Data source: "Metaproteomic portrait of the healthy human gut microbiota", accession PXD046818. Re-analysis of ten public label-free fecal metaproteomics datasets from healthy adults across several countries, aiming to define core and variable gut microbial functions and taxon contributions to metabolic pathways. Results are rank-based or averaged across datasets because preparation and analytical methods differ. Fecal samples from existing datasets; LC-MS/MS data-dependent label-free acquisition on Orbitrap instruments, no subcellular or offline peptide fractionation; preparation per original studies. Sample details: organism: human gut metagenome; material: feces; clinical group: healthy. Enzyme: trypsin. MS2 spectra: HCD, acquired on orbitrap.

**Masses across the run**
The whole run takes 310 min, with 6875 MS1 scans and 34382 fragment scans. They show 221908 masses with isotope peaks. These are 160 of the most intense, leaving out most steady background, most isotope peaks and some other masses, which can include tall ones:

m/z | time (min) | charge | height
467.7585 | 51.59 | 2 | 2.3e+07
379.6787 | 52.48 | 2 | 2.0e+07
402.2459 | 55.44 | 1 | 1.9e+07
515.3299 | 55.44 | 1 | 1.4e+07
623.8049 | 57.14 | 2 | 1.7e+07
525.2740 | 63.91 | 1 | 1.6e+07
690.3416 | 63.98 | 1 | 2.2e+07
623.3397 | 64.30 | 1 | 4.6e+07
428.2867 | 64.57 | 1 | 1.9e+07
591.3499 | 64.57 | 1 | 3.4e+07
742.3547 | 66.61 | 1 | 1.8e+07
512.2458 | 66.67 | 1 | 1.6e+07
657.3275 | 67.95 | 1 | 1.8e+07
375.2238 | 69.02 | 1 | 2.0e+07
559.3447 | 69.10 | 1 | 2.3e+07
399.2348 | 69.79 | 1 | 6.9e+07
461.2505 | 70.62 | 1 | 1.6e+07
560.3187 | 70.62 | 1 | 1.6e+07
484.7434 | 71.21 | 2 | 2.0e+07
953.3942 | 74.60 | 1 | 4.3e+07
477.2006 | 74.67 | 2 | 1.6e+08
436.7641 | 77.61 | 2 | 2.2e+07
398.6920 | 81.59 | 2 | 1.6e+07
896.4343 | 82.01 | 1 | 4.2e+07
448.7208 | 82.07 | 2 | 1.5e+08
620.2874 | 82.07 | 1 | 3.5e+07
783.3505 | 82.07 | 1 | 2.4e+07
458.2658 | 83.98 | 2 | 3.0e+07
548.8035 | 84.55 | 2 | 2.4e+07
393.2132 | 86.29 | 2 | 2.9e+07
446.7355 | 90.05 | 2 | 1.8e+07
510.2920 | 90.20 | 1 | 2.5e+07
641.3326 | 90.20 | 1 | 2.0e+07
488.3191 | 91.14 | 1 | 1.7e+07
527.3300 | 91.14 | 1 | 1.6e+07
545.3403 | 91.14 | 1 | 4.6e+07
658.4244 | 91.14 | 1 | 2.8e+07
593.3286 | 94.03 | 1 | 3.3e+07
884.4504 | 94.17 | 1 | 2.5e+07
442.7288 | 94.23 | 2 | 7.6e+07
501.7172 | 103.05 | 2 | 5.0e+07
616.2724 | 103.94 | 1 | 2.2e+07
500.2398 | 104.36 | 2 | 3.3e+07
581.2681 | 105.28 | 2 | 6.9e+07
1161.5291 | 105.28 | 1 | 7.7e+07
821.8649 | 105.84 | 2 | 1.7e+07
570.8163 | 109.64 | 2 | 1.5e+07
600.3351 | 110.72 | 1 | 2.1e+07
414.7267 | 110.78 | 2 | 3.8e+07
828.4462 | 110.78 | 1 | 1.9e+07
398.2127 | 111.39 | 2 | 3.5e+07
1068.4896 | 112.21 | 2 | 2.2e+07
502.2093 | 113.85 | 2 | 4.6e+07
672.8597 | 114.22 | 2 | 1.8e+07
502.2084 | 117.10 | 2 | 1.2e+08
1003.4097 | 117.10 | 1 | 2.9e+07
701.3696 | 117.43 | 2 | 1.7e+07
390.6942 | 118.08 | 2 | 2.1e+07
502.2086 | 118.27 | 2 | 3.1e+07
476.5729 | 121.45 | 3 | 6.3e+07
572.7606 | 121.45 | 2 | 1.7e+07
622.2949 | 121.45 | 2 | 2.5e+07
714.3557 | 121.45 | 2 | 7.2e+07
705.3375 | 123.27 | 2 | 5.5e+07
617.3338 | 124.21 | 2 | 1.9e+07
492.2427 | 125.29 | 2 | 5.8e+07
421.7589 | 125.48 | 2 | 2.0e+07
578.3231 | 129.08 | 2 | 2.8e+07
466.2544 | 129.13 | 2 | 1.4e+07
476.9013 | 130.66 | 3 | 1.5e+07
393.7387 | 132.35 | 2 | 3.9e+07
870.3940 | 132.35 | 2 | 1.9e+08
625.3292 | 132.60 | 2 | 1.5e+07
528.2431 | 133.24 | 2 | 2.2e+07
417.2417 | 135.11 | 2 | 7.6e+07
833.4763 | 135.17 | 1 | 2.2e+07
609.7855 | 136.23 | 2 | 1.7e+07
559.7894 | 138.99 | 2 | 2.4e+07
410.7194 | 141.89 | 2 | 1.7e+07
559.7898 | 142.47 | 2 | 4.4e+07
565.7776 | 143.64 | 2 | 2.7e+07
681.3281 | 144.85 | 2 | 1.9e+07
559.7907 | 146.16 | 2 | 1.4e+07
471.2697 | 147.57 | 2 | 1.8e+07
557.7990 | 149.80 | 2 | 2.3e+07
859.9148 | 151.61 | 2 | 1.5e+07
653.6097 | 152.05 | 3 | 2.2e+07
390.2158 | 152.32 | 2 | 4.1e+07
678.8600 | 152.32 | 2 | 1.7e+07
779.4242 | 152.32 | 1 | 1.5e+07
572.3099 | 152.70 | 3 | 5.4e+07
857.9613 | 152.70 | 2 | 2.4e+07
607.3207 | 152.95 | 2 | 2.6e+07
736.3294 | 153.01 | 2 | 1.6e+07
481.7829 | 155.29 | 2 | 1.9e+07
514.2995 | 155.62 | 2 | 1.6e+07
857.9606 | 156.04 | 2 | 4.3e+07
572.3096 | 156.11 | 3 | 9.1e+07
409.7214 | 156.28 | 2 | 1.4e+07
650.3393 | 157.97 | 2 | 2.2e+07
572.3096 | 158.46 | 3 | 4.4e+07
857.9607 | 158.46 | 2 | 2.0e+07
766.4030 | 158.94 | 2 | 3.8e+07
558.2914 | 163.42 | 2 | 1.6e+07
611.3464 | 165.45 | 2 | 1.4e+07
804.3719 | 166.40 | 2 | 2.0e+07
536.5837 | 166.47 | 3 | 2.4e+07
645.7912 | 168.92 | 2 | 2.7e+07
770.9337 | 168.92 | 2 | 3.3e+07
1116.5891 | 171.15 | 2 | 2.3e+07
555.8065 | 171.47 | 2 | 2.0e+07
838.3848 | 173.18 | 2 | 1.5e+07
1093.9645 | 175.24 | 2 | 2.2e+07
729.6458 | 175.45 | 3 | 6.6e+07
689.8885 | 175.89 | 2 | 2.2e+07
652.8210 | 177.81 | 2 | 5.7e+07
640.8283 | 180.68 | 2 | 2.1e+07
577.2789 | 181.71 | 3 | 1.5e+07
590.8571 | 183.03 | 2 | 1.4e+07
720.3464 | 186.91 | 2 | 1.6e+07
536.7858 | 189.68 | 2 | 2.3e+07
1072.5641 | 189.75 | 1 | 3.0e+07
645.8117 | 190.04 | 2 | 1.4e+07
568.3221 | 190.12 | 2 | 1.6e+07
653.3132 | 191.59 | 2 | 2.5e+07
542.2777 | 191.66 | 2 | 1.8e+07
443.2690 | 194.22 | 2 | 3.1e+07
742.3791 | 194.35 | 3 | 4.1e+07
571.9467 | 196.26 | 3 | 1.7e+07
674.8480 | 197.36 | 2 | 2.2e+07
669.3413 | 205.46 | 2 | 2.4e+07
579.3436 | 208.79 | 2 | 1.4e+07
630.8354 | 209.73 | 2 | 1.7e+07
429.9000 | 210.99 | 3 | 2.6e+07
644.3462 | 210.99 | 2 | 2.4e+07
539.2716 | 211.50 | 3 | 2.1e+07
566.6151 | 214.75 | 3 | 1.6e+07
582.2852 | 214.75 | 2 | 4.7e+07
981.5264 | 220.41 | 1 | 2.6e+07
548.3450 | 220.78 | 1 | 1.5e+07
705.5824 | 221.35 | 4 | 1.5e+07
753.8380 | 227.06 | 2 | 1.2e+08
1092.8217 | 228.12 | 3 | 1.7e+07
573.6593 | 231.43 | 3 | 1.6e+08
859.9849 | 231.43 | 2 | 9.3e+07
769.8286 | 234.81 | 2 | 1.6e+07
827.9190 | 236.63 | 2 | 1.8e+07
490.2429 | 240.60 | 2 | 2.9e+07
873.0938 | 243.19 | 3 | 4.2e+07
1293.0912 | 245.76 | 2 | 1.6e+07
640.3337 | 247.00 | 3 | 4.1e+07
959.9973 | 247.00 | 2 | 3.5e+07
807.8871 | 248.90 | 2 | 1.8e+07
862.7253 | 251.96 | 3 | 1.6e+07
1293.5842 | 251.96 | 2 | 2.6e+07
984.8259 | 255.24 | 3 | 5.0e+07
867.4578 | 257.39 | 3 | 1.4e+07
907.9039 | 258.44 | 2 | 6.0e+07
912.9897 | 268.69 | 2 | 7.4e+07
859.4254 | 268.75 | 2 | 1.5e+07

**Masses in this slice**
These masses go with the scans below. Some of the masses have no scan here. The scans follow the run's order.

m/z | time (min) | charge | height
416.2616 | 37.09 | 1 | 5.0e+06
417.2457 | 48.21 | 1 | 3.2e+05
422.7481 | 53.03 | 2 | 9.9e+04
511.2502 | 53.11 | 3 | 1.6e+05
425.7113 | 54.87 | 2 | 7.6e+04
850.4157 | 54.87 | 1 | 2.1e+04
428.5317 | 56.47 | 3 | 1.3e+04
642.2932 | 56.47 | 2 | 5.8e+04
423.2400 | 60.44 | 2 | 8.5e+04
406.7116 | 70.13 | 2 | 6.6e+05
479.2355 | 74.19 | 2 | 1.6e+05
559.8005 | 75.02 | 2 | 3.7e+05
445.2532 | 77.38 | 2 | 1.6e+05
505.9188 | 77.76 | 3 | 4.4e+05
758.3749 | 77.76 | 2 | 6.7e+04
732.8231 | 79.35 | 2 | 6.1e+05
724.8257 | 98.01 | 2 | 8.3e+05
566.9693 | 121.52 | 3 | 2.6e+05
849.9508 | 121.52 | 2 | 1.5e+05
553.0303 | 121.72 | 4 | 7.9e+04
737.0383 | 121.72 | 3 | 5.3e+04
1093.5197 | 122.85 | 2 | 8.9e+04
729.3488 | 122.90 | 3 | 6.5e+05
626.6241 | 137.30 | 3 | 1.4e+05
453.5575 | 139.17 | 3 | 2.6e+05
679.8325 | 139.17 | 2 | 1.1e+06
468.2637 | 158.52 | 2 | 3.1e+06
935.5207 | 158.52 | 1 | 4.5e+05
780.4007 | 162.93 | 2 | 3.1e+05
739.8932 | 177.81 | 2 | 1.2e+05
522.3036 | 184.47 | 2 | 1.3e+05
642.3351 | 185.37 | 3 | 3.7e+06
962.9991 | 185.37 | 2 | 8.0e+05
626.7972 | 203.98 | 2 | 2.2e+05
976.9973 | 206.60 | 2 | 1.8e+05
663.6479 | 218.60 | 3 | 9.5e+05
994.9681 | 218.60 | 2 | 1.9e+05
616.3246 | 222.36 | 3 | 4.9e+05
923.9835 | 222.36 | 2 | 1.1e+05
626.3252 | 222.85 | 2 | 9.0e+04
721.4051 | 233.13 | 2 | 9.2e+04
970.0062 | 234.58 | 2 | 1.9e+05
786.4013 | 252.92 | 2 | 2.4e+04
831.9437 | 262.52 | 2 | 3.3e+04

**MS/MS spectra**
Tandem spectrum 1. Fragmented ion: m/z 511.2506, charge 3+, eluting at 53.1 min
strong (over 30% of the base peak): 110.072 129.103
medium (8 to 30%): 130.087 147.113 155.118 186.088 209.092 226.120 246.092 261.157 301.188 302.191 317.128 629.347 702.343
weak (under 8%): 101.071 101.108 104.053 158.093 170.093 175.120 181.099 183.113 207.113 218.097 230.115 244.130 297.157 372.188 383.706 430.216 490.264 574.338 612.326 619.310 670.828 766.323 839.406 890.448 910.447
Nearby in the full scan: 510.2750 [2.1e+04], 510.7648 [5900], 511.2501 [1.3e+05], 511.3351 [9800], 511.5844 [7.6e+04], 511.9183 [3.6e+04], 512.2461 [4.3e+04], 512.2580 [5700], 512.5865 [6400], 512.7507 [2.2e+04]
Peptide candidates:
1. KANMLAHM(+15.99)ETQNK, probability 99%
What each peak is: 147.113: y1; 261.157: y2; 490.264: y4; 619.310: y5; 629.347: b6; 383.706: b7++; 129.103: y1-H2O; 130.087: y1-NH3; 244.130: y2-NH3; 372.188: y3-NH3; 702.343: y6-CH4SO; 839.406: y7-CH4SO; 910.447: y8-CH4SO; 183.113: b2-NH3; 297.157: b3-NH3; 612.326: b6-NH3; 101.108: a1; 317.128: internal-ANM; 430.216: internal-ANML; 101.071: immonium Q; 104.053: immonium M; 110.072: immonium H

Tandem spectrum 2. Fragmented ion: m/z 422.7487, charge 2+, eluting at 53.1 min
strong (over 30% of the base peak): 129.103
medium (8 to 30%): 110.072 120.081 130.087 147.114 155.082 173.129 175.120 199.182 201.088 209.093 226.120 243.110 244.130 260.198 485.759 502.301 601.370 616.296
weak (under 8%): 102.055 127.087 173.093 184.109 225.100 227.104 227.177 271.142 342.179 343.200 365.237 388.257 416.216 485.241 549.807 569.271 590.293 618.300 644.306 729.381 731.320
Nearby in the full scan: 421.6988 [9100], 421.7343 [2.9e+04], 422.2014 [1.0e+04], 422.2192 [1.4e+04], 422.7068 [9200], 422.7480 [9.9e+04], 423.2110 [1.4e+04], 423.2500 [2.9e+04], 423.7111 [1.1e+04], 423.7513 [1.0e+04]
Peptide candidates:
1. DKVNGALK, probability 99%
What each peak is: 147.114: y1; 260.198: y2; 388.257: y4; 502.301: y5; 601.370: y6; 365.237: y7++; 244.130: b2; 343.200: b3; 129.103: y1-H2O; 130.087: y1-NH3; 226.120: b2-H2O; 227.104: b2-NH3; 243.110: internal-NGA; 271.142: internal-VNG; 342.179: internal-VNGA

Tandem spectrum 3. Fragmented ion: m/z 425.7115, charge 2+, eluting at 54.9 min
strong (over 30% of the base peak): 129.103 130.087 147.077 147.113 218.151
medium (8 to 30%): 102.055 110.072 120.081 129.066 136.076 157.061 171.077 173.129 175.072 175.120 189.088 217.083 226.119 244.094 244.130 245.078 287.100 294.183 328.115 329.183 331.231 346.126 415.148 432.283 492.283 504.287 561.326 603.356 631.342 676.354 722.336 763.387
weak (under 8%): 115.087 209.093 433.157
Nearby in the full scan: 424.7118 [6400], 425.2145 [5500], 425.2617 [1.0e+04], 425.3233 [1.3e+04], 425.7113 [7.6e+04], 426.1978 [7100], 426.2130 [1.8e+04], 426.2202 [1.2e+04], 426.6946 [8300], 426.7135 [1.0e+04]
Peptide candidates:
1. SSDETIAK, probability 99%
What each peak is: 147.113: y1; 218.151: y2; 331.231: y3; 432.283: y4; 561.326: y5; 676.354: y6; 763.387: y7; 175.072: b2; 129.103: y1-H2O; 130.087: y1-NH3; 157.061: b2-H2O; 147.077: a2; 328.115: internal-DET-H2O; 346.126: internal-DET; 433.157: internal-SDET; 102.055: immonium E

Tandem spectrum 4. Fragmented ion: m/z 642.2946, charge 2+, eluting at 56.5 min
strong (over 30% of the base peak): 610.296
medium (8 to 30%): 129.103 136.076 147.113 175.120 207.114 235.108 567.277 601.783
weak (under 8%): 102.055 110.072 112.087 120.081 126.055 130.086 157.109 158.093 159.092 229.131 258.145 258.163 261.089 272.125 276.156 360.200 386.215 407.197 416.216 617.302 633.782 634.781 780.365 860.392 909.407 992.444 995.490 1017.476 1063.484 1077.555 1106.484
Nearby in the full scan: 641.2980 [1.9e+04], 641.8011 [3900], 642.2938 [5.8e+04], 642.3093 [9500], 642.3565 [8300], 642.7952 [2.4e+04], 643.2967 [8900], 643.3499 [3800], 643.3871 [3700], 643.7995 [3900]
Peptide candidates:
1. RAM(+15.99)EYGAENAR, probability 99%
What each peak is: 175.120: y1; 360.200: y3; 617.302: y6; 780.365: y7; 909.407: y8; 157.109: y1-H2O; 158.093: y1-NH3; 229.131: y2-NH3; 992.444: y9-CH4SO; 1063.484: y10-CH4SO; 860.392: b8-CH4SO; 610.296: parent-CH4SO++; 633.782: parent-NH3++; 102.055: immonium E; 112.087: immonium R-NH3; 136.076: immonium Y

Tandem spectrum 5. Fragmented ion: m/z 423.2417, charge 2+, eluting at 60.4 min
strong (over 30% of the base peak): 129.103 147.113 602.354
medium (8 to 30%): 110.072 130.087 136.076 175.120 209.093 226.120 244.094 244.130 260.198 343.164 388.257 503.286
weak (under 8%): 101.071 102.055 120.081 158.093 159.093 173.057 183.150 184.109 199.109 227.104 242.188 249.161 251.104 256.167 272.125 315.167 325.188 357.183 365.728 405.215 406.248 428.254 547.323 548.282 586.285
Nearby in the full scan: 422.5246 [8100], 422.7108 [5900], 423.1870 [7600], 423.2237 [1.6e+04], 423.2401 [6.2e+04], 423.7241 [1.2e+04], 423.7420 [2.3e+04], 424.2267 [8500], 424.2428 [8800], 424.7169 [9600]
Against scan 2, the neutral mass is about 0.99 Da heavier. Shared peaks include scan 2's b2, y1, y2 and y4. Moved by the same mass, divided by the ion's charge: that scan's y5 to 503.286, y6 to 602.354, y7++ to 365.728.
Peptide candidates:
1. DKVN(+0.98)GALK, probability 99%
What each peak is: 147.113: y1; 260.198: y2; 388.257: y4; 503.286: y5; 602.354: y6; 365.728: y7++; 244.130: b2; 586.285: b6; 129.103: y1-H2O; 130.087: y1-NH3; 242.188: y2-H2O; 226.120: b2-H2O; 227.104: b2-NH3; 325.188: b3-H2O; 173.057: internal-N(+0.98)G; 244.094: internal-N(+0.98)GA; 272.125: internal-VN(+0.98)G; 343.164: internal-VN(+0.98)GA

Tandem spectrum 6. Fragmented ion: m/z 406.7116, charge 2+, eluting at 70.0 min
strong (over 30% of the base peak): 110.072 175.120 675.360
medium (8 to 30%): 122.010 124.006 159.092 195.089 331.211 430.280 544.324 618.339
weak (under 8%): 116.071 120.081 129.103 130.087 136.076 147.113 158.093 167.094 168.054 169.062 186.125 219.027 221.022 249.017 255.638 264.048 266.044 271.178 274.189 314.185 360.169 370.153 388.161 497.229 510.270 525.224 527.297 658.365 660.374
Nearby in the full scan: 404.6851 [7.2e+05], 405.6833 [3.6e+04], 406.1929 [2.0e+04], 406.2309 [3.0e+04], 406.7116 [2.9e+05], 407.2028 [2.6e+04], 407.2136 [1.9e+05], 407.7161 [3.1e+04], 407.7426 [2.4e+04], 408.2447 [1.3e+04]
Peptide candidates:
1. HGGSWIR, probability 65%
2. HGGSWLR, probability 30%
Leucine and isoleucine cannot be told apart here.
What each peak is (top candidate): 175.120: y1; 618.339: y5; 675.360: y6; 195.089: b2; 525.224: b5; 158.093: y1-NH3; 271.178: y2-NH3; 167.094: a2; 497.229: a5; 388.161: internal-GGSW; 110.072: immonium H; 159.092: immonium W

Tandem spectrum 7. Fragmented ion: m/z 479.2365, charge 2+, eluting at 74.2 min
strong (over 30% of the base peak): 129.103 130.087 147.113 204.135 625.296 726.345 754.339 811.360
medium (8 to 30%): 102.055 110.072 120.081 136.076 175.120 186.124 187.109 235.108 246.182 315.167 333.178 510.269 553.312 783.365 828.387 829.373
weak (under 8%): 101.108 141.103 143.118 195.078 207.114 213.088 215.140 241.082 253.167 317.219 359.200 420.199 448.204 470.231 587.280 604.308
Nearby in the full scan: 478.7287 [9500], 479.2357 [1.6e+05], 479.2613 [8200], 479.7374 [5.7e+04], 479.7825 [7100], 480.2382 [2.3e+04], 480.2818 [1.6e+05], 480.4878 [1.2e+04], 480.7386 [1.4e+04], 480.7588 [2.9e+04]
Peptide candidates:
1. (-17.03)-QELRDEGK, probability 99%
What each peak is: 147.113: y1; 204.135: y2; 333.178: y3; 448.204: y4; 604.308: y5; 359.200: y6++; 241.082: b2; 510.269: b4; 625.296: b5; 754.339: b6; 811.360: b7; 129.103: y1-H2O; 130.087: y1-NH3; 186.124: y2-H2O; 187.109: y2-NH3; 315.167: y3-H2O; 587.280: y5-NH3; 213.088: a2; 726.345: a6; 783.365: a7; 470.231: parent-H2O++; 101.108: immonium K; 102.055: immonium E

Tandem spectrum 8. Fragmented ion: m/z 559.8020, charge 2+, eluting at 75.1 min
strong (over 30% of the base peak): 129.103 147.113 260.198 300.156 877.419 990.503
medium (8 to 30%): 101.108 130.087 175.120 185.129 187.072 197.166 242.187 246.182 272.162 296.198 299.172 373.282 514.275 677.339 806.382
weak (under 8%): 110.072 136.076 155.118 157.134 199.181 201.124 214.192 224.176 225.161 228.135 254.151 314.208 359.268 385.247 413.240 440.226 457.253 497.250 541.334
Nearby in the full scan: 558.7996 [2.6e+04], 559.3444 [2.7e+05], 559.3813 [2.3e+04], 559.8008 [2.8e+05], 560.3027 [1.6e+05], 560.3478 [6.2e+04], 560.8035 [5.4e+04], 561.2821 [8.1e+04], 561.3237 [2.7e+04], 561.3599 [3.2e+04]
Peptide candidates:
1. KLAEYGPQGR, probability 99%
What each peak is: 175.120: y1; 457.253: y4; 514.275: y5; 677.339: y6; 806.382: y7; 877.419: y8; 990.503: y9; 242.187: b2; 440.226: y4-NH3; 497.250: y5-NH3; 224.176: b2-H2O; 225.161: b2-NH3; 296.198: b3-NH3; 101.108: a1; 214.192: a2; 136.076: immonium Y

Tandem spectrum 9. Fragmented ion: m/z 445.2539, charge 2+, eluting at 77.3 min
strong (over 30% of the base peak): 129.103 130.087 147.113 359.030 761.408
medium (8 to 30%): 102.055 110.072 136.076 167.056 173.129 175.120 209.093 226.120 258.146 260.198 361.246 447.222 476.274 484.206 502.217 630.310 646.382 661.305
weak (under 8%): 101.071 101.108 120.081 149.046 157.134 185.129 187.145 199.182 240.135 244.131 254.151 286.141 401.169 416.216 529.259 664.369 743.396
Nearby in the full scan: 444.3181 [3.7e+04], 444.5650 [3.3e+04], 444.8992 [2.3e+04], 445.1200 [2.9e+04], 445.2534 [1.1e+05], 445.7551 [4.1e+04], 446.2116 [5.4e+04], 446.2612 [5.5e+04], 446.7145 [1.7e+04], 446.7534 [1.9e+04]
Peptide candidates:
1. DKGIDTLK, probability 95%
What each peak is: 147.113: y1; 260.198: y2; 361.246: y3; 476.274: y4; 646.382: y6; 244.131: b2; 529.259: b5; 630.310: b6; 743.396: b7; 129.103: y1-H2O; 130.087: y1-NH3; 226.120: b2-H2O; 286.141: internal-GID; 101.108: immonium K

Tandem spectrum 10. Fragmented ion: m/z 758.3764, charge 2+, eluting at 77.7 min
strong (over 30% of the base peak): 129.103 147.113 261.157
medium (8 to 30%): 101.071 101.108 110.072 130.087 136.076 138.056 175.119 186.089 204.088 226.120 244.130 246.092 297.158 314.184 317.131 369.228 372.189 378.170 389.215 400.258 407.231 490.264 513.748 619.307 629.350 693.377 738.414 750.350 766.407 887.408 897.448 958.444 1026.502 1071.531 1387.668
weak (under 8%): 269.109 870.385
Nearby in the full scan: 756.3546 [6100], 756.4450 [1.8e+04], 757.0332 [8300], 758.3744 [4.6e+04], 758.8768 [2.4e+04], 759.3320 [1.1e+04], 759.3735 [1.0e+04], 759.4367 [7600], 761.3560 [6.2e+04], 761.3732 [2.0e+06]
Against scan 1, this peptide measures about 15.99 Da lighter. Recurring here: that scan's b6, y1, y2, y4 and y5.
Peptide candidates:
1. KANMLAHMETQNK, probability 99%
What each peak is: 147.113: y1; 261.157: y2; 389.215: y3; 490.264: y4; 619.307: y5; 750.350: y6; 887.408: y7; 958.444: y8; 1071.531: y9; 314.184: b3; 629.350: b6; 766.407: b7; 897.448: b8; 513.748: b9++; 129.103: y1-H2O; 130.087: y1-NH3; 244.130: y2-NH3; 372.189: y3-NH3; 870.385: y7-NH3; 297.158: b3-NH3; 101.108: a1; 738.414: a7; 186.089: internal-AN; 246.092: internal-NM; 269.109: internal-HM; 317.131: internal-ANM; 101.071: immonium Q; 110.072: immonium H

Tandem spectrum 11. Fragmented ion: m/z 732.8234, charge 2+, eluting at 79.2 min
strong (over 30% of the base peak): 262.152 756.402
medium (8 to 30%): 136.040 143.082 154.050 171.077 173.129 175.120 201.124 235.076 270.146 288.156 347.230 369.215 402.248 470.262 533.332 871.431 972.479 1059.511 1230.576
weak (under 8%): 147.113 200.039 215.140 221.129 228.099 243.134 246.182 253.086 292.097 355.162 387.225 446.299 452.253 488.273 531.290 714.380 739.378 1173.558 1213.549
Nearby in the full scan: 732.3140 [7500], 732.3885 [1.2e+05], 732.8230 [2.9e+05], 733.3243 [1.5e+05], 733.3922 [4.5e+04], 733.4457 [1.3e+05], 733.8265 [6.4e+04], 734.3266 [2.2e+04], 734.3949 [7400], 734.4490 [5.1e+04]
Peptide candidates:
1. SM(+15.99)GNSTDPQEINR, probability 99%
What each peak is: 175.120: y1; 402.248: y3; 531.290: y4; 756.402: y6; 871.431: y7; 972.479: y8; 1059.511: y9; 1173.558: y10; 1230.576: y11; 235.076: b2; 292.097: b3; 739.378: y6-NH3; 1213.549: y11-NH3; 171.077: b2-CH4SO; 228.099: b3-CH4SO; 215.140: internal-EI-CO; 243.134: internal-EI; 355.162: internal-PQE

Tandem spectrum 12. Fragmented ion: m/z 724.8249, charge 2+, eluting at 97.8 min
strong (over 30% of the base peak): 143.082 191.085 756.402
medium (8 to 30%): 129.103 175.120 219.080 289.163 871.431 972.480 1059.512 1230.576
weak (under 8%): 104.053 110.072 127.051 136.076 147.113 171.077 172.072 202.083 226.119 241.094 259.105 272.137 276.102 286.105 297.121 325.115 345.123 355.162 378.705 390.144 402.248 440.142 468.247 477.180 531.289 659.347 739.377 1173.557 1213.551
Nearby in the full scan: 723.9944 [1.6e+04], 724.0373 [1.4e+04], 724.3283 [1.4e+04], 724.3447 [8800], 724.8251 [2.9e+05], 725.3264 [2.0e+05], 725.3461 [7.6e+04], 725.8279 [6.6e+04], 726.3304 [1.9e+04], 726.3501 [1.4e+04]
Against scan 11, the neutral mass is about 16.00 Da lighter. Shared peaks include scan 11's y3, y4, y6, y7, y8, y9, y10 and y11. Moved by the same mass: that scan's b2 to 219.080, b3 to 276.102.
Peptide candidates:
1. SMGNSTDPQEINR, probability 99%
What each peak is: 175.120: y1; 289.163: y2; 402.248: y3; 531.289: y4; 659.347: y5; 756.402: y6; 378.705: y6++; 871.431: y7; 972.480: y8; 1059.512: y9; 1173.557: y10; 1230.576: y11; 219.080: b2; 276.102: b3; 390.144: b4; 477.180: b5; 272.137: y2-NH3; 739.377: y6-NH3; 1213.551: y11-NH3; 191.085: a2; 172.072: internal-GN; 202.083: internal-NS; 226.119: internal-PQ; 241.094: internal-GNS-H2O; 259.105: internal-GNS; 355.162: internal-PQE; 468.247: internal-PQEI; 104.053: immonium M

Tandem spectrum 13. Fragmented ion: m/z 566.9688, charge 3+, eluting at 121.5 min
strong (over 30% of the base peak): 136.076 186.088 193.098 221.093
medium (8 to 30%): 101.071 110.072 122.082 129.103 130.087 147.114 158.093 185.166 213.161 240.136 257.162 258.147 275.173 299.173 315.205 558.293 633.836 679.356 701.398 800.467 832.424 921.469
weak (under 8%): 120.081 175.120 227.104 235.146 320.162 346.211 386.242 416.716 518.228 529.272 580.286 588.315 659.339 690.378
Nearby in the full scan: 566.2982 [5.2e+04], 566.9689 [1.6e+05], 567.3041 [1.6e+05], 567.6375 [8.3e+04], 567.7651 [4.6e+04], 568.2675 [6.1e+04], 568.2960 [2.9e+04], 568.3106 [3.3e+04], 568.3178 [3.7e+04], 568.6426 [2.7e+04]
Peptide candidates:
1. GYVLTNNHVINQAQK, probability 99%
What each peak is: 147.114: y1; 275.173: y2; 346.211: y3; 588.315: y5; 701.398: y6; 800.467: y7; 633.836: y11++; 690.378: y12++; 221.093: b2; 320.162: b3; 129.103: y1-H2O; 130.087: y1-NH3; 257.162: y2-H2O; 258.147: y2-NH3; 193.098: a2; 185.166: internal-VL-CO; 213.161: internal-VL; 101.071: immonium Q; 110.072: immonium H; 136.076: immonium Y

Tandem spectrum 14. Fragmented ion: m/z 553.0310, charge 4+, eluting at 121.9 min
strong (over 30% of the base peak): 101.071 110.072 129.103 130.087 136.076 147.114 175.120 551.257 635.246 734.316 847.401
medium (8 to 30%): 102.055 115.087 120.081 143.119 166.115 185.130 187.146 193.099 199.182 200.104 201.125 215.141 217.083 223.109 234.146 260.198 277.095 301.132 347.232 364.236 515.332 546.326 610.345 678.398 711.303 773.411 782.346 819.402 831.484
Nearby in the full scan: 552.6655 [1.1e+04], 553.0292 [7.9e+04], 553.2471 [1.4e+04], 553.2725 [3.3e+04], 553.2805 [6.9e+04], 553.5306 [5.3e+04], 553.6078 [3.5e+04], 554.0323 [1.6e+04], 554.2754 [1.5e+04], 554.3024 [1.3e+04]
Peptide candidates:
1. LIHGTADDNVHFQQSAQISK, probability 90%
What each peak is: 147.114: y1; 234.146: y2; 347.232: y3; 546.326: y5; 364.236: b3; 129.103: y1-H2O; 130.087: y1-NH3; 199.182: a2; 101.071: immonium Q; 110.072: immonium H; 120.081: immonium F

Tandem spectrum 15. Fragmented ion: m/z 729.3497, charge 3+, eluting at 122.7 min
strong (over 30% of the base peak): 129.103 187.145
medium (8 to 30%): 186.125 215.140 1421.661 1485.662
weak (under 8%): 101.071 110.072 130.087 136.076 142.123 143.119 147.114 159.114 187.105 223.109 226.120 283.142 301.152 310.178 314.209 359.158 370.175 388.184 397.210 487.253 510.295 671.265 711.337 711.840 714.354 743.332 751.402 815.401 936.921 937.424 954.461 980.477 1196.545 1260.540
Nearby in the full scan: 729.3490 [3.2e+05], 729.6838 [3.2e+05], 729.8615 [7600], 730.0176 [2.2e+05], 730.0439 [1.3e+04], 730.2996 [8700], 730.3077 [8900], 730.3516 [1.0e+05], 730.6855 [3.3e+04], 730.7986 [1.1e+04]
Peptide candidates:
1. TIVSDGKPQTDNDTGM(+15.99)ISYK, probability 99%
What each peak is: 147.114: y1; 310.178: y2; 397.210: y3; 510.295: y4; 714.354: y6; 815.401: y7; 1260.540: y11; 1485.662: y13; 743.332: y13++; 936.921: y17++; 215.140: b2; 314.209: b3; 129.103: y1-H2O; 130.087: y1-NH3; 751.402: y7-CH4SO; 980.477: y9-CH4SO; 1196.545: y11-CH4SO; 1421.661: y13-CH4SO; 711.337: y13-CH4SO++; 187.145: a2; 186.125: internal-GK; 226.120: internal-PQ; 301.152: internal-DGK; 359.158: internal-VSDG; 388.184: internal-SDGK; 671.265: internal-PQTDND; 101.071: immonium Q; 136.076: immonium Y; 711.840: y13-CH4SO++ isotope; 937.424: y17++ isotope

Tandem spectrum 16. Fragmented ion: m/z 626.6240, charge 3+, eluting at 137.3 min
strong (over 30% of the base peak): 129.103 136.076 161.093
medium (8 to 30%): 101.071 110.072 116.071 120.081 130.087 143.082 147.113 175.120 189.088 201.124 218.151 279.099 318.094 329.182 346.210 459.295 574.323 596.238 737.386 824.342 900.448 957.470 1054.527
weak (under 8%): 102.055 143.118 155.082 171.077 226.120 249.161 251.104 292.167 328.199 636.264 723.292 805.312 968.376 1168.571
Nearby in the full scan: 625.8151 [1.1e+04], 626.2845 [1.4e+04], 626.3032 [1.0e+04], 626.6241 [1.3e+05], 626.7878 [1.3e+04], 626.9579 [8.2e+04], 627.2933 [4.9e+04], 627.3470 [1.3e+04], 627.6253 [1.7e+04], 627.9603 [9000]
Peptide candidates:
1. TSDDYKNPGYYDIQAK, probability 99%
What each peak is: 147.113: y1; 218.151: y2; 346.210: y3; 459.295: y4; 574.323: y5; 737.386: y6; 900.448: y7; 957.470: y8; 1054.527: y9; 1168.571: y10; 189.088: b2; 824.342: b7; 129.103: y1-H2O; 130.087: y1-NH3; 201.124: y2-NH3; 328.199: y3-H2O; 329.182: y3-NH3; 171.077: b2-H2O; 161.093: a2; 155.082: internal-PG; 251.104: internal-DY-CO; 279.099: internal-DY; 292.167: internal-YK; 318.094: internal-SDD; 596.238: internal-PGYYD; 101.071: immonium Q; 136.076: immonium Y

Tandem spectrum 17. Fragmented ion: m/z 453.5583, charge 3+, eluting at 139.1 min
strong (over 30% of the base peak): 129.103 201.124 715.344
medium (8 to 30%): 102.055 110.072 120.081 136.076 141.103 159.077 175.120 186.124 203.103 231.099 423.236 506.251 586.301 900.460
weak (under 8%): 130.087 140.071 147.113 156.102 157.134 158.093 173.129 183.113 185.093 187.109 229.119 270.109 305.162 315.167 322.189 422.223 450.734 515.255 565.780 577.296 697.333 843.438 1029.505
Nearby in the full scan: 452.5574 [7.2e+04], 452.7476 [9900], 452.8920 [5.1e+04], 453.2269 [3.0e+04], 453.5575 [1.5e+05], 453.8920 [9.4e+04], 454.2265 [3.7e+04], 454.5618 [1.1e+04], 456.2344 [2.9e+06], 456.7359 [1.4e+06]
Peptide candidates:
1. DLTEGKEYTFR, probability 99%
What each peak is: 175.120: y1; 322.189: y2; 423.236: y3; 586.301: y4; 715.344: y5; 843.438: y6; 422.223: y6++; 900.460: y7; 450.734: y7++; 1029.505: y8; 515.255: y8++; 565.780: y9++; 229.119: b2; 158.093: y1-NH3; 305.162: y2-NH3; 697.333: y5-H2O; 506.251: y8-H2O++; 201.124: a2; 186.124: internal-GK; 203.103: internal-TE-CO; 231.099: internal-TE; 315.167: internal-EGK; 102.055: immonium E; 120.081: immonium F; 136.076: immonium Y

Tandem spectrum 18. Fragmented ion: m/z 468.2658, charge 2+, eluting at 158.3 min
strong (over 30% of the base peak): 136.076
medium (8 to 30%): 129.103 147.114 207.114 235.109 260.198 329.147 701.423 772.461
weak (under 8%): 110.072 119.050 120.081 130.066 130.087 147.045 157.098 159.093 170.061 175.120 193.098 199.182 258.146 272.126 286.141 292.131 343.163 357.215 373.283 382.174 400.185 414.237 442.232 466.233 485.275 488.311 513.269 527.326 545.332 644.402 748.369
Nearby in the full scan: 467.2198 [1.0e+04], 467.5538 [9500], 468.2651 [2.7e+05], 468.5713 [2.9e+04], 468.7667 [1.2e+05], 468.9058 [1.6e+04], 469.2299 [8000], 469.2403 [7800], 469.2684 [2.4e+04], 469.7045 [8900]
Peptide candidates:
1. YAGVGDIIK, probability 99%
What each peak is: 147.114: y1; 260.198: y2; 373.283: y3; 488.311: y4; 545.332: y5; 644.402: y6; 701.423: y7; 772.461: y8; 235.109: b2; 292.131: b3; 129.103: y1-H2O; 130.087: y1-NH3; 527.326: y5-H2O; 207.114: a2; 157.098: internal-GV; 272.126: internal-VGD; 286.141: internal-GDI; 329.147: internal-GVGD; 136.076: immonium Y

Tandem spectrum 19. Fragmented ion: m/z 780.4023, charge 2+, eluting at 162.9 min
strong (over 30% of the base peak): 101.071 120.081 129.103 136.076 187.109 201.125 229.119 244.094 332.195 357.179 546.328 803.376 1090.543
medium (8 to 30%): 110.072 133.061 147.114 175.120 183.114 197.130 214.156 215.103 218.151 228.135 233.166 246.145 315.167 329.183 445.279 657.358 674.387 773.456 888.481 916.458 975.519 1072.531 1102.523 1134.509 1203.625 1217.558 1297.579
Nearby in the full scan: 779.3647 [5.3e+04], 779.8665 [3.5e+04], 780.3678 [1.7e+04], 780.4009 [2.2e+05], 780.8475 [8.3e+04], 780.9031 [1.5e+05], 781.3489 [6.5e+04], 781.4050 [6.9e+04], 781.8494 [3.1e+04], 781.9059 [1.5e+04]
Peptide candidates:
1. IDQLS(+27.99)SDVQTLNAK, probability 90%
What each peak is: 147.114: y1; 218.151: y2; 332.195: y3; 445.279: y4; 546.328: y5; 674.387: y6; 773.456: y7; 888.481: y8; 975.519: y9; 1090.543: y10; 1203.625: y11; 229.119: b2; 357.179: b3; 129.103: y1-H2O; 315.167: y3-NH3; 657.358: y6-NH3; 1072.531: y10-H2O; 201.125: a2; 329.183: a3; 187.109: internal-DV-CO; 215.103: internal-DV; 228.135: internal-VQ; 244.094: internal-DQ; 101.071: immonium Q

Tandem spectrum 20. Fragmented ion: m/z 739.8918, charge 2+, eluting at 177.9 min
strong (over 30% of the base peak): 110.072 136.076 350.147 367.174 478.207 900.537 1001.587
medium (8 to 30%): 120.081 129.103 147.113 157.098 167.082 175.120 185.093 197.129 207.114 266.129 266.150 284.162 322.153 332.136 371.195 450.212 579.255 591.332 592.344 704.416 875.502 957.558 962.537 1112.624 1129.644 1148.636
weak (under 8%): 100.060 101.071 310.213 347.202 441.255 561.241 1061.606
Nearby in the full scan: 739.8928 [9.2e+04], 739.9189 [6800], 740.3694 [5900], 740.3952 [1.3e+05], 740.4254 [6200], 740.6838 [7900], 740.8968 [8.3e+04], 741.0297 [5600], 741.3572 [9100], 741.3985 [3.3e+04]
Peptide candidates:
1. (-17.03)-QTHQTPVIMLTAR, probability 99%
What each peak is: 175.120: y1; 347.202: y3; 591.332: y5; 704.416: y6; 900.537: y8; 1001.587: y9; 1129.644: y10; 350.147: b3; 478.207: b4; 579.255: b5; 1112.624: y10-NH3; 332.136: b3-H2O; 561.241: b5-H2O; 185.093: a2; 322.153: a3; 450.212: a4; 197.129: internal-PV; 310.213: internal-PVI; 367.174: internal-THQ; 441.255: internal-PVIM; 101.071: immonium Q; 110.072: immonium H

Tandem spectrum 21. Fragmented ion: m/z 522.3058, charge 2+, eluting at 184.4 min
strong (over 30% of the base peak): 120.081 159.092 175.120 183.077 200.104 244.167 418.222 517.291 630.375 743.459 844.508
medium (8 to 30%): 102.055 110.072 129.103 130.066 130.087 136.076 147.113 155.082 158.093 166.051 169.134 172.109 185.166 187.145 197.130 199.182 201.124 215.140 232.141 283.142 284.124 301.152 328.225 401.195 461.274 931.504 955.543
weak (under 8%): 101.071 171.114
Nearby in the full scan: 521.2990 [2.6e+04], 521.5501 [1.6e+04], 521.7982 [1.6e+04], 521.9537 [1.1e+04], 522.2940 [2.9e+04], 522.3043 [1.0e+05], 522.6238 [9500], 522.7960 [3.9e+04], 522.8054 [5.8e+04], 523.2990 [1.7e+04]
Peptide candidates:
1. AQTLIVWGR, probability 99%
What each peak is: 175.120: y1; 232.141: y2; 418.222: y3; 517.291: y4; 630.375: y5; 743.459: y6; 844.508: y7; 200.104: b2; 301.152: b3; 158.093: y1-NH3; 401.195: y3-NH3; 955.543: y8-NH3; 183.077: b2-NH3; 283.142: b3-H2O; 284.124: b3-NH3; 172.109: a2; 187.145: internal-TL-CO; 197.130: internal-TL-H2O; 215.140: internal-TL; 328.225: internal-TLI; 101.071: immonium Q; 159.092: immonium W

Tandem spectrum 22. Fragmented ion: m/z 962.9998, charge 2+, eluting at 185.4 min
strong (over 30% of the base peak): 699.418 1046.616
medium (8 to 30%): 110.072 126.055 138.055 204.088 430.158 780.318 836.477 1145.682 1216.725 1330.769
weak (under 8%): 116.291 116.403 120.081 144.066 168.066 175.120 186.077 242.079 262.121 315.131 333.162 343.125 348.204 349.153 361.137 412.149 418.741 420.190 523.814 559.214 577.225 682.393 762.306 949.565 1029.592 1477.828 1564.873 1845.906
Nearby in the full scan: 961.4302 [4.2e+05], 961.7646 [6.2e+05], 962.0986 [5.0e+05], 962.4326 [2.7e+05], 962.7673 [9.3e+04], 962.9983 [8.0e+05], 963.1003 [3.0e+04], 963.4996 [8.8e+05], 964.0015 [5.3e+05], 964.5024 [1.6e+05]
Peptide candidates:
1. DSGTSFNAVPLHPNTVLR, probability 99%
What each peak is: 175.120: y1; 699.418: y6; 836.477: y7; 949.565: y8; 1046.616: y9; 523.814: y9++; 1145.682: y10; 1216.725: y11; 1330.769: y12; 1477.828: y13; 1564.873: y14; 361.137: b4; 780.318: b8; 682.393: y6-NH3; 1029.592: y9-NH3; 242.079: b3-H2O; 343.125: b4-H2O; 430.158: b5-H2O; 577.225: b6-H2O; 762.306: b8-H2O; 262.121: internal-FN; 348.204: internal-PLH; 349.153: internal-SFN; 420.190: internal-SFNA; 110.072: immonium H; 120.081: immonium F

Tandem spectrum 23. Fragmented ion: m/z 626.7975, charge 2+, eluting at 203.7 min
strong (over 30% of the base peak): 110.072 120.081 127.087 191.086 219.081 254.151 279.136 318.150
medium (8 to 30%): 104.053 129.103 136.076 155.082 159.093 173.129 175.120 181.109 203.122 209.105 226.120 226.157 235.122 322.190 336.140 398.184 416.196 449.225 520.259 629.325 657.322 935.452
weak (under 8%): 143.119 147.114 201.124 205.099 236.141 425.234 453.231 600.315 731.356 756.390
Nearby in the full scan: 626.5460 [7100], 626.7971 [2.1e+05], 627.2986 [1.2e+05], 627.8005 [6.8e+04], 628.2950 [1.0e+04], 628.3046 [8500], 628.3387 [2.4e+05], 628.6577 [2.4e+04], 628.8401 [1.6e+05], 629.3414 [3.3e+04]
Peptide candidates:
1. M(+15.99)AVGFMLAHPY, probability 99%
What each peak is: 279.136: y2; 416.196: y3; 600.315: y5; 731.356: y6; 935.452: y8; 219.081: b2; 318.150: b3; 398.184: y3-H2O; 155.082: b2-CH4SO; 254.151: b3-CH4SO; 191.086: a2; 181.109: internal-AH-CO; 205.099: internal-GF; 209.105: internal-AH; 235.122: internal-HP; 322.190: internal-LAH; 336.140: internal-GFM; 449.225: internal-GFML; 453.231: internal-MLAH; 104.053: immonium M; 110.072: immonium H; 120.081: immonium F; 136.076: immonium Y

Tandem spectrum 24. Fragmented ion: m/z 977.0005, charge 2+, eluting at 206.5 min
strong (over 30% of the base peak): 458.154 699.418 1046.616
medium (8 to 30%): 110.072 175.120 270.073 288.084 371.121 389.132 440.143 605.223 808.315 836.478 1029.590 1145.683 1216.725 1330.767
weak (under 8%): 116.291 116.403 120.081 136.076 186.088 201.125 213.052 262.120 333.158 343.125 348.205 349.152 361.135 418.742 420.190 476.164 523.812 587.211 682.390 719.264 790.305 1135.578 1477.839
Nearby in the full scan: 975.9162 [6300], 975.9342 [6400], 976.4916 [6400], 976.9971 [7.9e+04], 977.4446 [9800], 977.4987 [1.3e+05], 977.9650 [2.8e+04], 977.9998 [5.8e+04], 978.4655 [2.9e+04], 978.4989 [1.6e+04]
Relative to scan 22, the neutral mass is about 28.00 Da heavier. Shared peaks include scan 22's y6, y7, y9, y9++, y10, y11, y12 and y13. Shifted by that mass: that scan's b4 to 389.132, b8 to 808.315.
Peptide candidates:
1. (+27.99)-DSGTSFNAVPLHPNTVLR, probability 75%
2. DS(+27.99)GTSFNAVPLHPNTVLR, probability 10%
Localization is not certain.
What each peak is (top candidate): 175.120: y1; 699.418: y6; 836.478: y7; 1046.616: y9; 523.812: y9++; 1145.683: y10; 1216.725: y11; 1330.767: y12; 1477.839: y13; 288.084: b3; 389.132: b4; 476.164: b5; 808.315: b8; 682.390: y6-NH3; 1029.590: y9-NH3; 213.052: b2-H2O; 270.073: b3-H2O; 371.121: b4-H2O; 458.154: b5-H2O; 605.223: b6-H2O; 719.264: b7-H2O; 790.305: b8-H2O; 361.135: a4; 186.088: internal-NA; 201.125: internal-TV; 262.120: internal-FN; 333.158: internal-FNA; 348.205: internal-PLH; 349.152: internal-SFN; 420.190: internal-SFNA; 110.072: immonium H; 120.081: immonium F

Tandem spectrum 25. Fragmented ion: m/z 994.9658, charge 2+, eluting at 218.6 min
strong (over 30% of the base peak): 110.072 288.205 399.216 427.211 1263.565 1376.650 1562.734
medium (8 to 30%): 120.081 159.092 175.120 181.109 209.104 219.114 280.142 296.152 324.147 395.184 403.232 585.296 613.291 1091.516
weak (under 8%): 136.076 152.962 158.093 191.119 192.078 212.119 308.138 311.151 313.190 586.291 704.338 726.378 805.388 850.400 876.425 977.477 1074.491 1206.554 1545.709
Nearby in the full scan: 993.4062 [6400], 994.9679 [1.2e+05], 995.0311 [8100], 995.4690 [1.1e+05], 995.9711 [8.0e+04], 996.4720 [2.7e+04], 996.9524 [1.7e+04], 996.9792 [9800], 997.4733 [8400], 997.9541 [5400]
Peptide candidates:
1. FAAHWLGDNTATWDDLR, probability 99%
What each peak is: 175.120: y1; 288.205: y2; 403.232: y3; 704.338: y5; 805.388: y6; 876.425: y7; 977.477: y8; 1091.516: y9; 1206.554: y10; 1263.565: y11; 1376.650: y12; 1562.734: y13; 850.400: y14++; 219.114: b2; 427.211: b4; 613.291: b5; 726.378: b6; 158.093: y1-NH3; 1074.491: y9-NH3; 1545.709: y13-NH3; 191.119: a2; 399.216: a4; 585.296: a5; 181.109: internal-AH-CO; 209.104: internal-AH; 280.142: internal-AAH; 296.152: internal-HW-CO; 324.147: internal-HW; 395.184: internal-AHW; 110.072: immonium H; 120.081: immonium F; 159.092: immonium W

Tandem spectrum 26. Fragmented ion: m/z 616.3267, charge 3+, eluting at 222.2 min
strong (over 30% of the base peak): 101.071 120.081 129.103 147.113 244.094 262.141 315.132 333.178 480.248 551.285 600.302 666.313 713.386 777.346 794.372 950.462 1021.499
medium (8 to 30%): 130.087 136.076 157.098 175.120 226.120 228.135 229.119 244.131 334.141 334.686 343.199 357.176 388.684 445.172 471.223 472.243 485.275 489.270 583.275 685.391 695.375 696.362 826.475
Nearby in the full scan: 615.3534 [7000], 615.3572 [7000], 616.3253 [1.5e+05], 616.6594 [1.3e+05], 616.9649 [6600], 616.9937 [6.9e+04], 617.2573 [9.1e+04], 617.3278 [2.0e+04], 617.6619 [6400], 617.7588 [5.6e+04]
Peptide candidates:
1. LDKDQLIAGVQDAFADK, probability 99%
What each peak is: 147.113: y1; 262.141: y2; 333.178: y3; 480.248: y4; 551.285: y5; 666.313: y6; 794.372: y7; 950.462: y9; 1021.499: y10; 229.119: b2; 472.243: b4; 600.302: b5; 713.386: b6; 826.475: b7; 129.103: y1-H2O; 130.087: y1-NH3; 244.131: y2-H2O; 777.346: y7-NH3; 388.684: y7-H2O++; 583.275: b5-NH3; 695.375: b6-H2O; 696.362: b6-NH3; 685.391: a6; 157.098: internal-GV; 228.135: internal-VQ; 244.094: internal-DQ; 315.132: internal-QDA; 334.141: internal-DAF; 357.176: internal-DQL; 485.275: internal-KDQL; 101.071: immonium Q; 120.081: immonium F

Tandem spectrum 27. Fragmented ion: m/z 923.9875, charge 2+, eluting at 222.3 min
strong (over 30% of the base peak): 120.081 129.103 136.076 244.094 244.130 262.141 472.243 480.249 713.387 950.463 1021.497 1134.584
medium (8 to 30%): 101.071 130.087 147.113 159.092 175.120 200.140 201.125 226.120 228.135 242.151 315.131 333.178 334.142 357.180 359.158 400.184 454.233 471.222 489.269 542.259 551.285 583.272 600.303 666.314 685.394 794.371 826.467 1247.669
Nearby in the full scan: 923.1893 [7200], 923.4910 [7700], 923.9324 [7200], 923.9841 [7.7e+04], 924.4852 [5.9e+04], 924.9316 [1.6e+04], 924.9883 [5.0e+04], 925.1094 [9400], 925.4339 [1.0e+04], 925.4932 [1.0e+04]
Same neutral mass as scan 26, at another charge and at about the same time. Shared peaks include that scan's y2, y3, y4, y5, y6, y7, y9 and y10.
Peptide candidates:
1. LDKDQLIAGVQDAFADK, probability 99%
What each peak is: 147.113: y1; 262.141: y2; 333.178: y3; 480.249: y4; 551.285: y5; 666.314: y6; 794.371: y7; 950.463: y9; 1021.497: y10; 1134.584: y11; 1247.669: y12; 472.243: b4; 600.303: b5; 713.387: b6; 826.467: b7; 129.103: y1-H2O; 130.087: y1-NH3; 244.130: y2-H2O; 454.233: b4-H2O; 583.272: b5-NH3; 201.125: a2; 685.394: a6; 200.140: internal-VQ-CO; 228.135: internal-VQ; 242.151: internal-QL; 244.094: internal-DQ; 315.131: internal-QDA; 334.142: internal-DAF; 357.180: internal-DQL; 359.158: internal-DKD; 400.184: internal-GVQD; 101.071: immonium Q; 120.081: immonium F

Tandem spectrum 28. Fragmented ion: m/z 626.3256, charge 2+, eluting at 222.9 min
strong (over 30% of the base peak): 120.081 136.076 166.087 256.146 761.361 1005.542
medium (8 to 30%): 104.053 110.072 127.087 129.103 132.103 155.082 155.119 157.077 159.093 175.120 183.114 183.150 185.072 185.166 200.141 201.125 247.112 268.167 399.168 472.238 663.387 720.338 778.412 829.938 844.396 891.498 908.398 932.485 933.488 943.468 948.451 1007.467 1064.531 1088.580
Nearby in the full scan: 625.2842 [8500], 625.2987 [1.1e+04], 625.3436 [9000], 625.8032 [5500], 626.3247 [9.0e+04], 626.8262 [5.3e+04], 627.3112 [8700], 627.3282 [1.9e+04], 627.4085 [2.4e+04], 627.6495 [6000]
Peptide candidates:
1. VM(+15.99)NLDRFDLL, probability 99%
What each peak is: 132.103: y1; 663.387: y5; 778.412: y6; 891.498: y7; 1005.542: y8; 247.112: b2; 1007.467: b8; 1088.580: y9-CH4SO; 183.114: b2-CH4SO; 943.468: b8-CH4SO; 104.053: immonium M; 120.081: immonium F

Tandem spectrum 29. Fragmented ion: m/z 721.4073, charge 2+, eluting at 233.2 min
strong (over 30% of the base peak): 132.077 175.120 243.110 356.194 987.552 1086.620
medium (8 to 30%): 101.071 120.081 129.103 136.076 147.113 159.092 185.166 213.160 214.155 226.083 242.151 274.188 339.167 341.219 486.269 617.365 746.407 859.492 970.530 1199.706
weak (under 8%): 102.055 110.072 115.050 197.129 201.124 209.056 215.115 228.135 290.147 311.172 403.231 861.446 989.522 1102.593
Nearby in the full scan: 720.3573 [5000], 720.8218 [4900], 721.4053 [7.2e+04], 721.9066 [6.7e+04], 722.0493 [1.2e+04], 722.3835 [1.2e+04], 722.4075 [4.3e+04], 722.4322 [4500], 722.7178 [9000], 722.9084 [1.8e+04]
Peptide candidates:
1. NQIVQLETILDR, probability 99%
What each peak is: 175.120: y1; 290.147: y2; 403.231: y3; 617.365: y5; 746.407: y6; 859.492: y7; 987.552: y8; 1086.620: y9; 1199.706: y10; 243.110: b2; 356.194: b3; 970.530: y8-NH3; 226.083: b2-NH3; 339.167: b3-NH3; 215.115: a2; 214.155: internal-QI-CO; 228.135: internal-VQ; 242.151: internal-QI; 101.071: immonium Q; 102.055: immonium E
Probably co-isolated: VLQLQFIDPDVR, 2+, precursor 721.91. Ions: 213.160: b2; 274.188: y2; 341.219: b3; 486.269: y4; 861.446: y7; 1102.593: y9

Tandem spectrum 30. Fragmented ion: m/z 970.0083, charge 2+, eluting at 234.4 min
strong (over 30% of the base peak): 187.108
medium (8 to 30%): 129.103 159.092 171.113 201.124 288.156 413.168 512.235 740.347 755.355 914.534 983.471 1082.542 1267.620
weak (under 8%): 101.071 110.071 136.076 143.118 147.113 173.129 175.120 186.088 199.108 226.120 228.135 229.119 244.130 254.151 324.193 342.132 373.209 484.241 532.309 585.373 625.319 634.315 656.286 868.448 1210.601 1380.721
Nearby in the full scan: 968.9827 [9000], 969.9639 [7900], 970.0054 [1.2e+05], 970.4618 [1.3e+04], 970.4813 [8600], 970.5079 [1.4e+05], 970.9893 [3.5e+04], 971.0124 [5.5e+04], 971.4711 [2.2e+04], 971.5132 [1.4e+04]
Peptide candidates:
1. DKPEDAVLDVQGIATVTPA, probability 99%
What each peak is: 187.108: y2; 288.156: y3; 244.130: b2; 656.286: b6; 755.355: b7; 868.448: b8; 983.471: b9; 1082.542: b10; 1210.601: b11; 1267.620: b12; 634.315: b12++; 226.120: b2-H2O; 143.118: internal-AV-CO; 171.113: internal-AV; 173.129: internal-TV-CO; 186.088: internal-QG; 199.108: internal-TP; 201.124: internal-TV; 228.135: internal-VQ; 229.119: internal-LD; 342.132: internal-PED; 373.209: internal-ATVT; 413.168: internal-PEDA; 512.235: internal-PEDAV; 625.319: internal-PEDAVL; 101.071: immonium Q

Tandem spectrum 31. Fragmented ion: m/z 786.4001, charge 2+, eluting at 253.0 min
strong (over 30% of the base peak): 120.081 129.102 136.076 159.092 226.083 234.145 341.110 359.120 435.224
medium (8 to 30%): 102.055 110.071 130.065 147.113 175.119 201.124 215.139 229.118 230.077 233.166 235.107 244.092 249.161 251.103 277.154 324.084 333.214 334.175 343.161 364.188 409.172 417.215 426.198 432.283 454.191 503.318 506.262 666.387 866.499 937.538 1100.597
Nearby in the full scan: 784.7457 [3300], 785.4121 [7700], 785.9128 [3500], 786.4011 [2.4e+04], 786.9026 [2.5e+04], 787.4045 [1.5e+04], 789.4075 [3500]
Peptide candidates:
1. ENDIYASLYAVVSK, probability 99%
What each peak is: 147.113: y1; 234.145: y2; 333.214: y3; 432.283: y4; 503.318: y5; 666.387: y6; 866.499: y8; 937.538: y9; 1100.597: y10; 244.092: b2; 359.120: b3; 129.102: y1-H2O; 226.083: b2-H2O; 341.110: b3-H2O; 454.191: b4-H2O; 102.055: a1; 201.124: internal-SL; 229.118: internal-DI; 230.077: internal-ND; 235.107: internal-YA; 249.161: internal-IY-CO; 277.154: internal-IY; 334.175: internal-YAV; 343.161: internal-NDI; 364.188: internal-SLY; 435.224: internal-IYAS; 136.076: immonium Y

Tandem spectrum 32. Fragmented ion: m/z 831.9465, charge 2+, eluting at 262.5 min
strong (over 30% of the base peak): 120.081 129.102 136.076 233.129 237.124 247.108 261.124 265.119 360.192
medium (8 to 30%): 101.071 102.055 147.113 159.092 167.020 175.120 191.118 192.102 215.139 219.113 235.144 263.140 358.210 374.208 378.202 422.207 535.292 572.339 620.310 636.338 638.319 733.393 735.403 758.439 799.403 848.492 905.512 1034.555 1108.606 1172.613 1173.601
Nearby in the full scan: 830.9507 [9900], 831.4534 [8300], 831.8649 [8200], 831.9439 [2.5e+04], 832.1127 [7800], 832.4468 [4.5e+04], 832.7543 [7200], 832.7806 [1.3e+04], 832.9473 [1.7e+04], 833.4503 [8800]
Peptide candidates:
1. YTLLPYLYTLM(+15.99)QK, probability 99%
What each peak is: 147.113: y1; 422.207: y3; 535.292: y4; 636.338: y5; 799.403: y6; 1172.613: y9; 265.119: b2; 378.202: b3; 129.102: y1-H2O; 358.210: y3-CH4SO; 572.339: y5-CH4SO; 735.403: y6-CH4SO; 848.492: y7-CH4SO; 1108.606: y9-CH4SO; 247.108: b2-H2O; 360.192: b3-H2O; 733.393: b6-H2O; 237.124: a2; 215.139: internal-TL; 233.129: internal-PY-CO; 261.124: internal-PY; 374.208: internal-LPY; 638.319: internal-PYLYT; 101.071: immonium Q; 136.076: immonium Y

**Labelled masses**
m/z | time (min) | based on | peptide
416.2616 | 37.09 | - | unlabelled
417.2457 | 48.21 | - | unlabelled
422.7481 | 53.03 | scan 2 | DKVNGALK
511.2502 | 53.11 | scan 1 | KANMLAHM(+15.99)ETQNK
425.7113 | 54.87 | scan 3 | SSDETIAK
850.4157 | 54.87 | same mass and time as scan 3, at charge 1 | SSDETIAK
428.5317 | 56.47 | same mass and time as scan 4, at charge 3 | RAM(+15.99)EYGAENAR
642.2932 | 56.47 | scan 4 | RAM(+15.99)EYGAENAR
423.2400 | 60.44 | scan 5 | DKVN(+0.98)GALK
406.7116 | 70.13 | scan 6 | HGGSWIR (I or L uncertain)
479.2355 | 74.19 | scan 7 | (-17.03)-QELRDEGK
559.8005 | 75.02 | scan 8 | KLAEYGPQGR
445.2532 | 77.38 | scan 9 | DKGIDTLK
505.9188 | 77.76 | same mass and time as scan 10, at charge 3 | KANMLAHMETQNK
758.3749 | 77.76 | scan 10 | KANMLAHMETQNK
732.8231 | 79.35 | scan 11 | SM(+15.99)GNSTDPQEINR
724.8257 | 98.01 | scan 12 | SMGNSTDPQEINR
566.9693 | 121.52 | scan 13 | GYVLTNNHVINQAQK
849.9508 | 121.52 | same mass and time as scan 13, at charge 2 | GYVLTNNHVINQAQK
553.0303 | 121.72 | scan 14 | LIHGTADDNVHFQQSAQISK
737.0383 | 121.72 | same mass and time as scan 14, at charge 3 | LIHGTADDNVHFQQSAQISK
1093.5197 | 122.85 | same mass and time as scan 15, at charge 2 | TIVSDGKPQTDNDTGM(+15.99)ISYK
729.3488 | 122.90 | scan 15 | TIVSDGKPQTDNDTGM(+15.99)ISYK
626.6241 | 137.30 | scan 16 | TSDDYKNPGYYDIQAK
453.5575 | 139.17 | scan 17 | DLTEGKEYTFR
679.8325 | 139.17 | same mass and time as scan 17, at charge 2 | DLTEGKEYTFR
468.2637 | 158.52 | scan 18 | YAGVGDIIK
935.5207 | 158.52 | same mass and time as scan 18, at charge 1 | YAGVGDIIK
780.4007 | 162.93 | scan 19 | IDQLS(+27.99)SDVQTLNAK
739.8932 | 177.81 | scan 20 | (-17.03)-QTHQTPVIMLTAR
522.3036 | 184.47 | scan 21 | AQTLIVWGR
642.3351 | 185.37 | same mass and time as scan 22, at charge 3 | DSGTSFNAVPLHPNTVLR
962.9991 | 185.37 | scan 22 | DSGTSFNAVPLHPNTVLR
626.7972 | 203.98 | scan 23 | M(+15.99)AVGFMLAHPY
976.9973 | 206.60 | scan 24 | (+27.99)-DSGTSFNAVPLHPNTVLR (site uncertain)
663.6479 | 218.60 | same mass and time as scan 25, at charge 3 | FAAHWLGDNTATWDDLR
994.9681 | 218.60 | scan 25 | FAAHWLGDNTATWDDLR
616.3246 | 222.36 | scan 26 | LDKDQLIAGVQDAFADK
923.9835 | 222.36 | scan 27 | LDKDQLIAGVQDAFADK
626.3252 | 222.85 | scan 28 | VM(+15.99)NLDRFDLL
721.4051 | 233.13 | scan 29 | NQIVQLETILDR
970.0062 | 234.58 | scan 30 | DKPEDAVLDVQGIATVTPA
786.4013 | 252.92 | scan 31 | ENDIYASLYAVVSK
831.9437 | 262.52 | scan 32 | YTLLPYLYTLM(+15.99)QK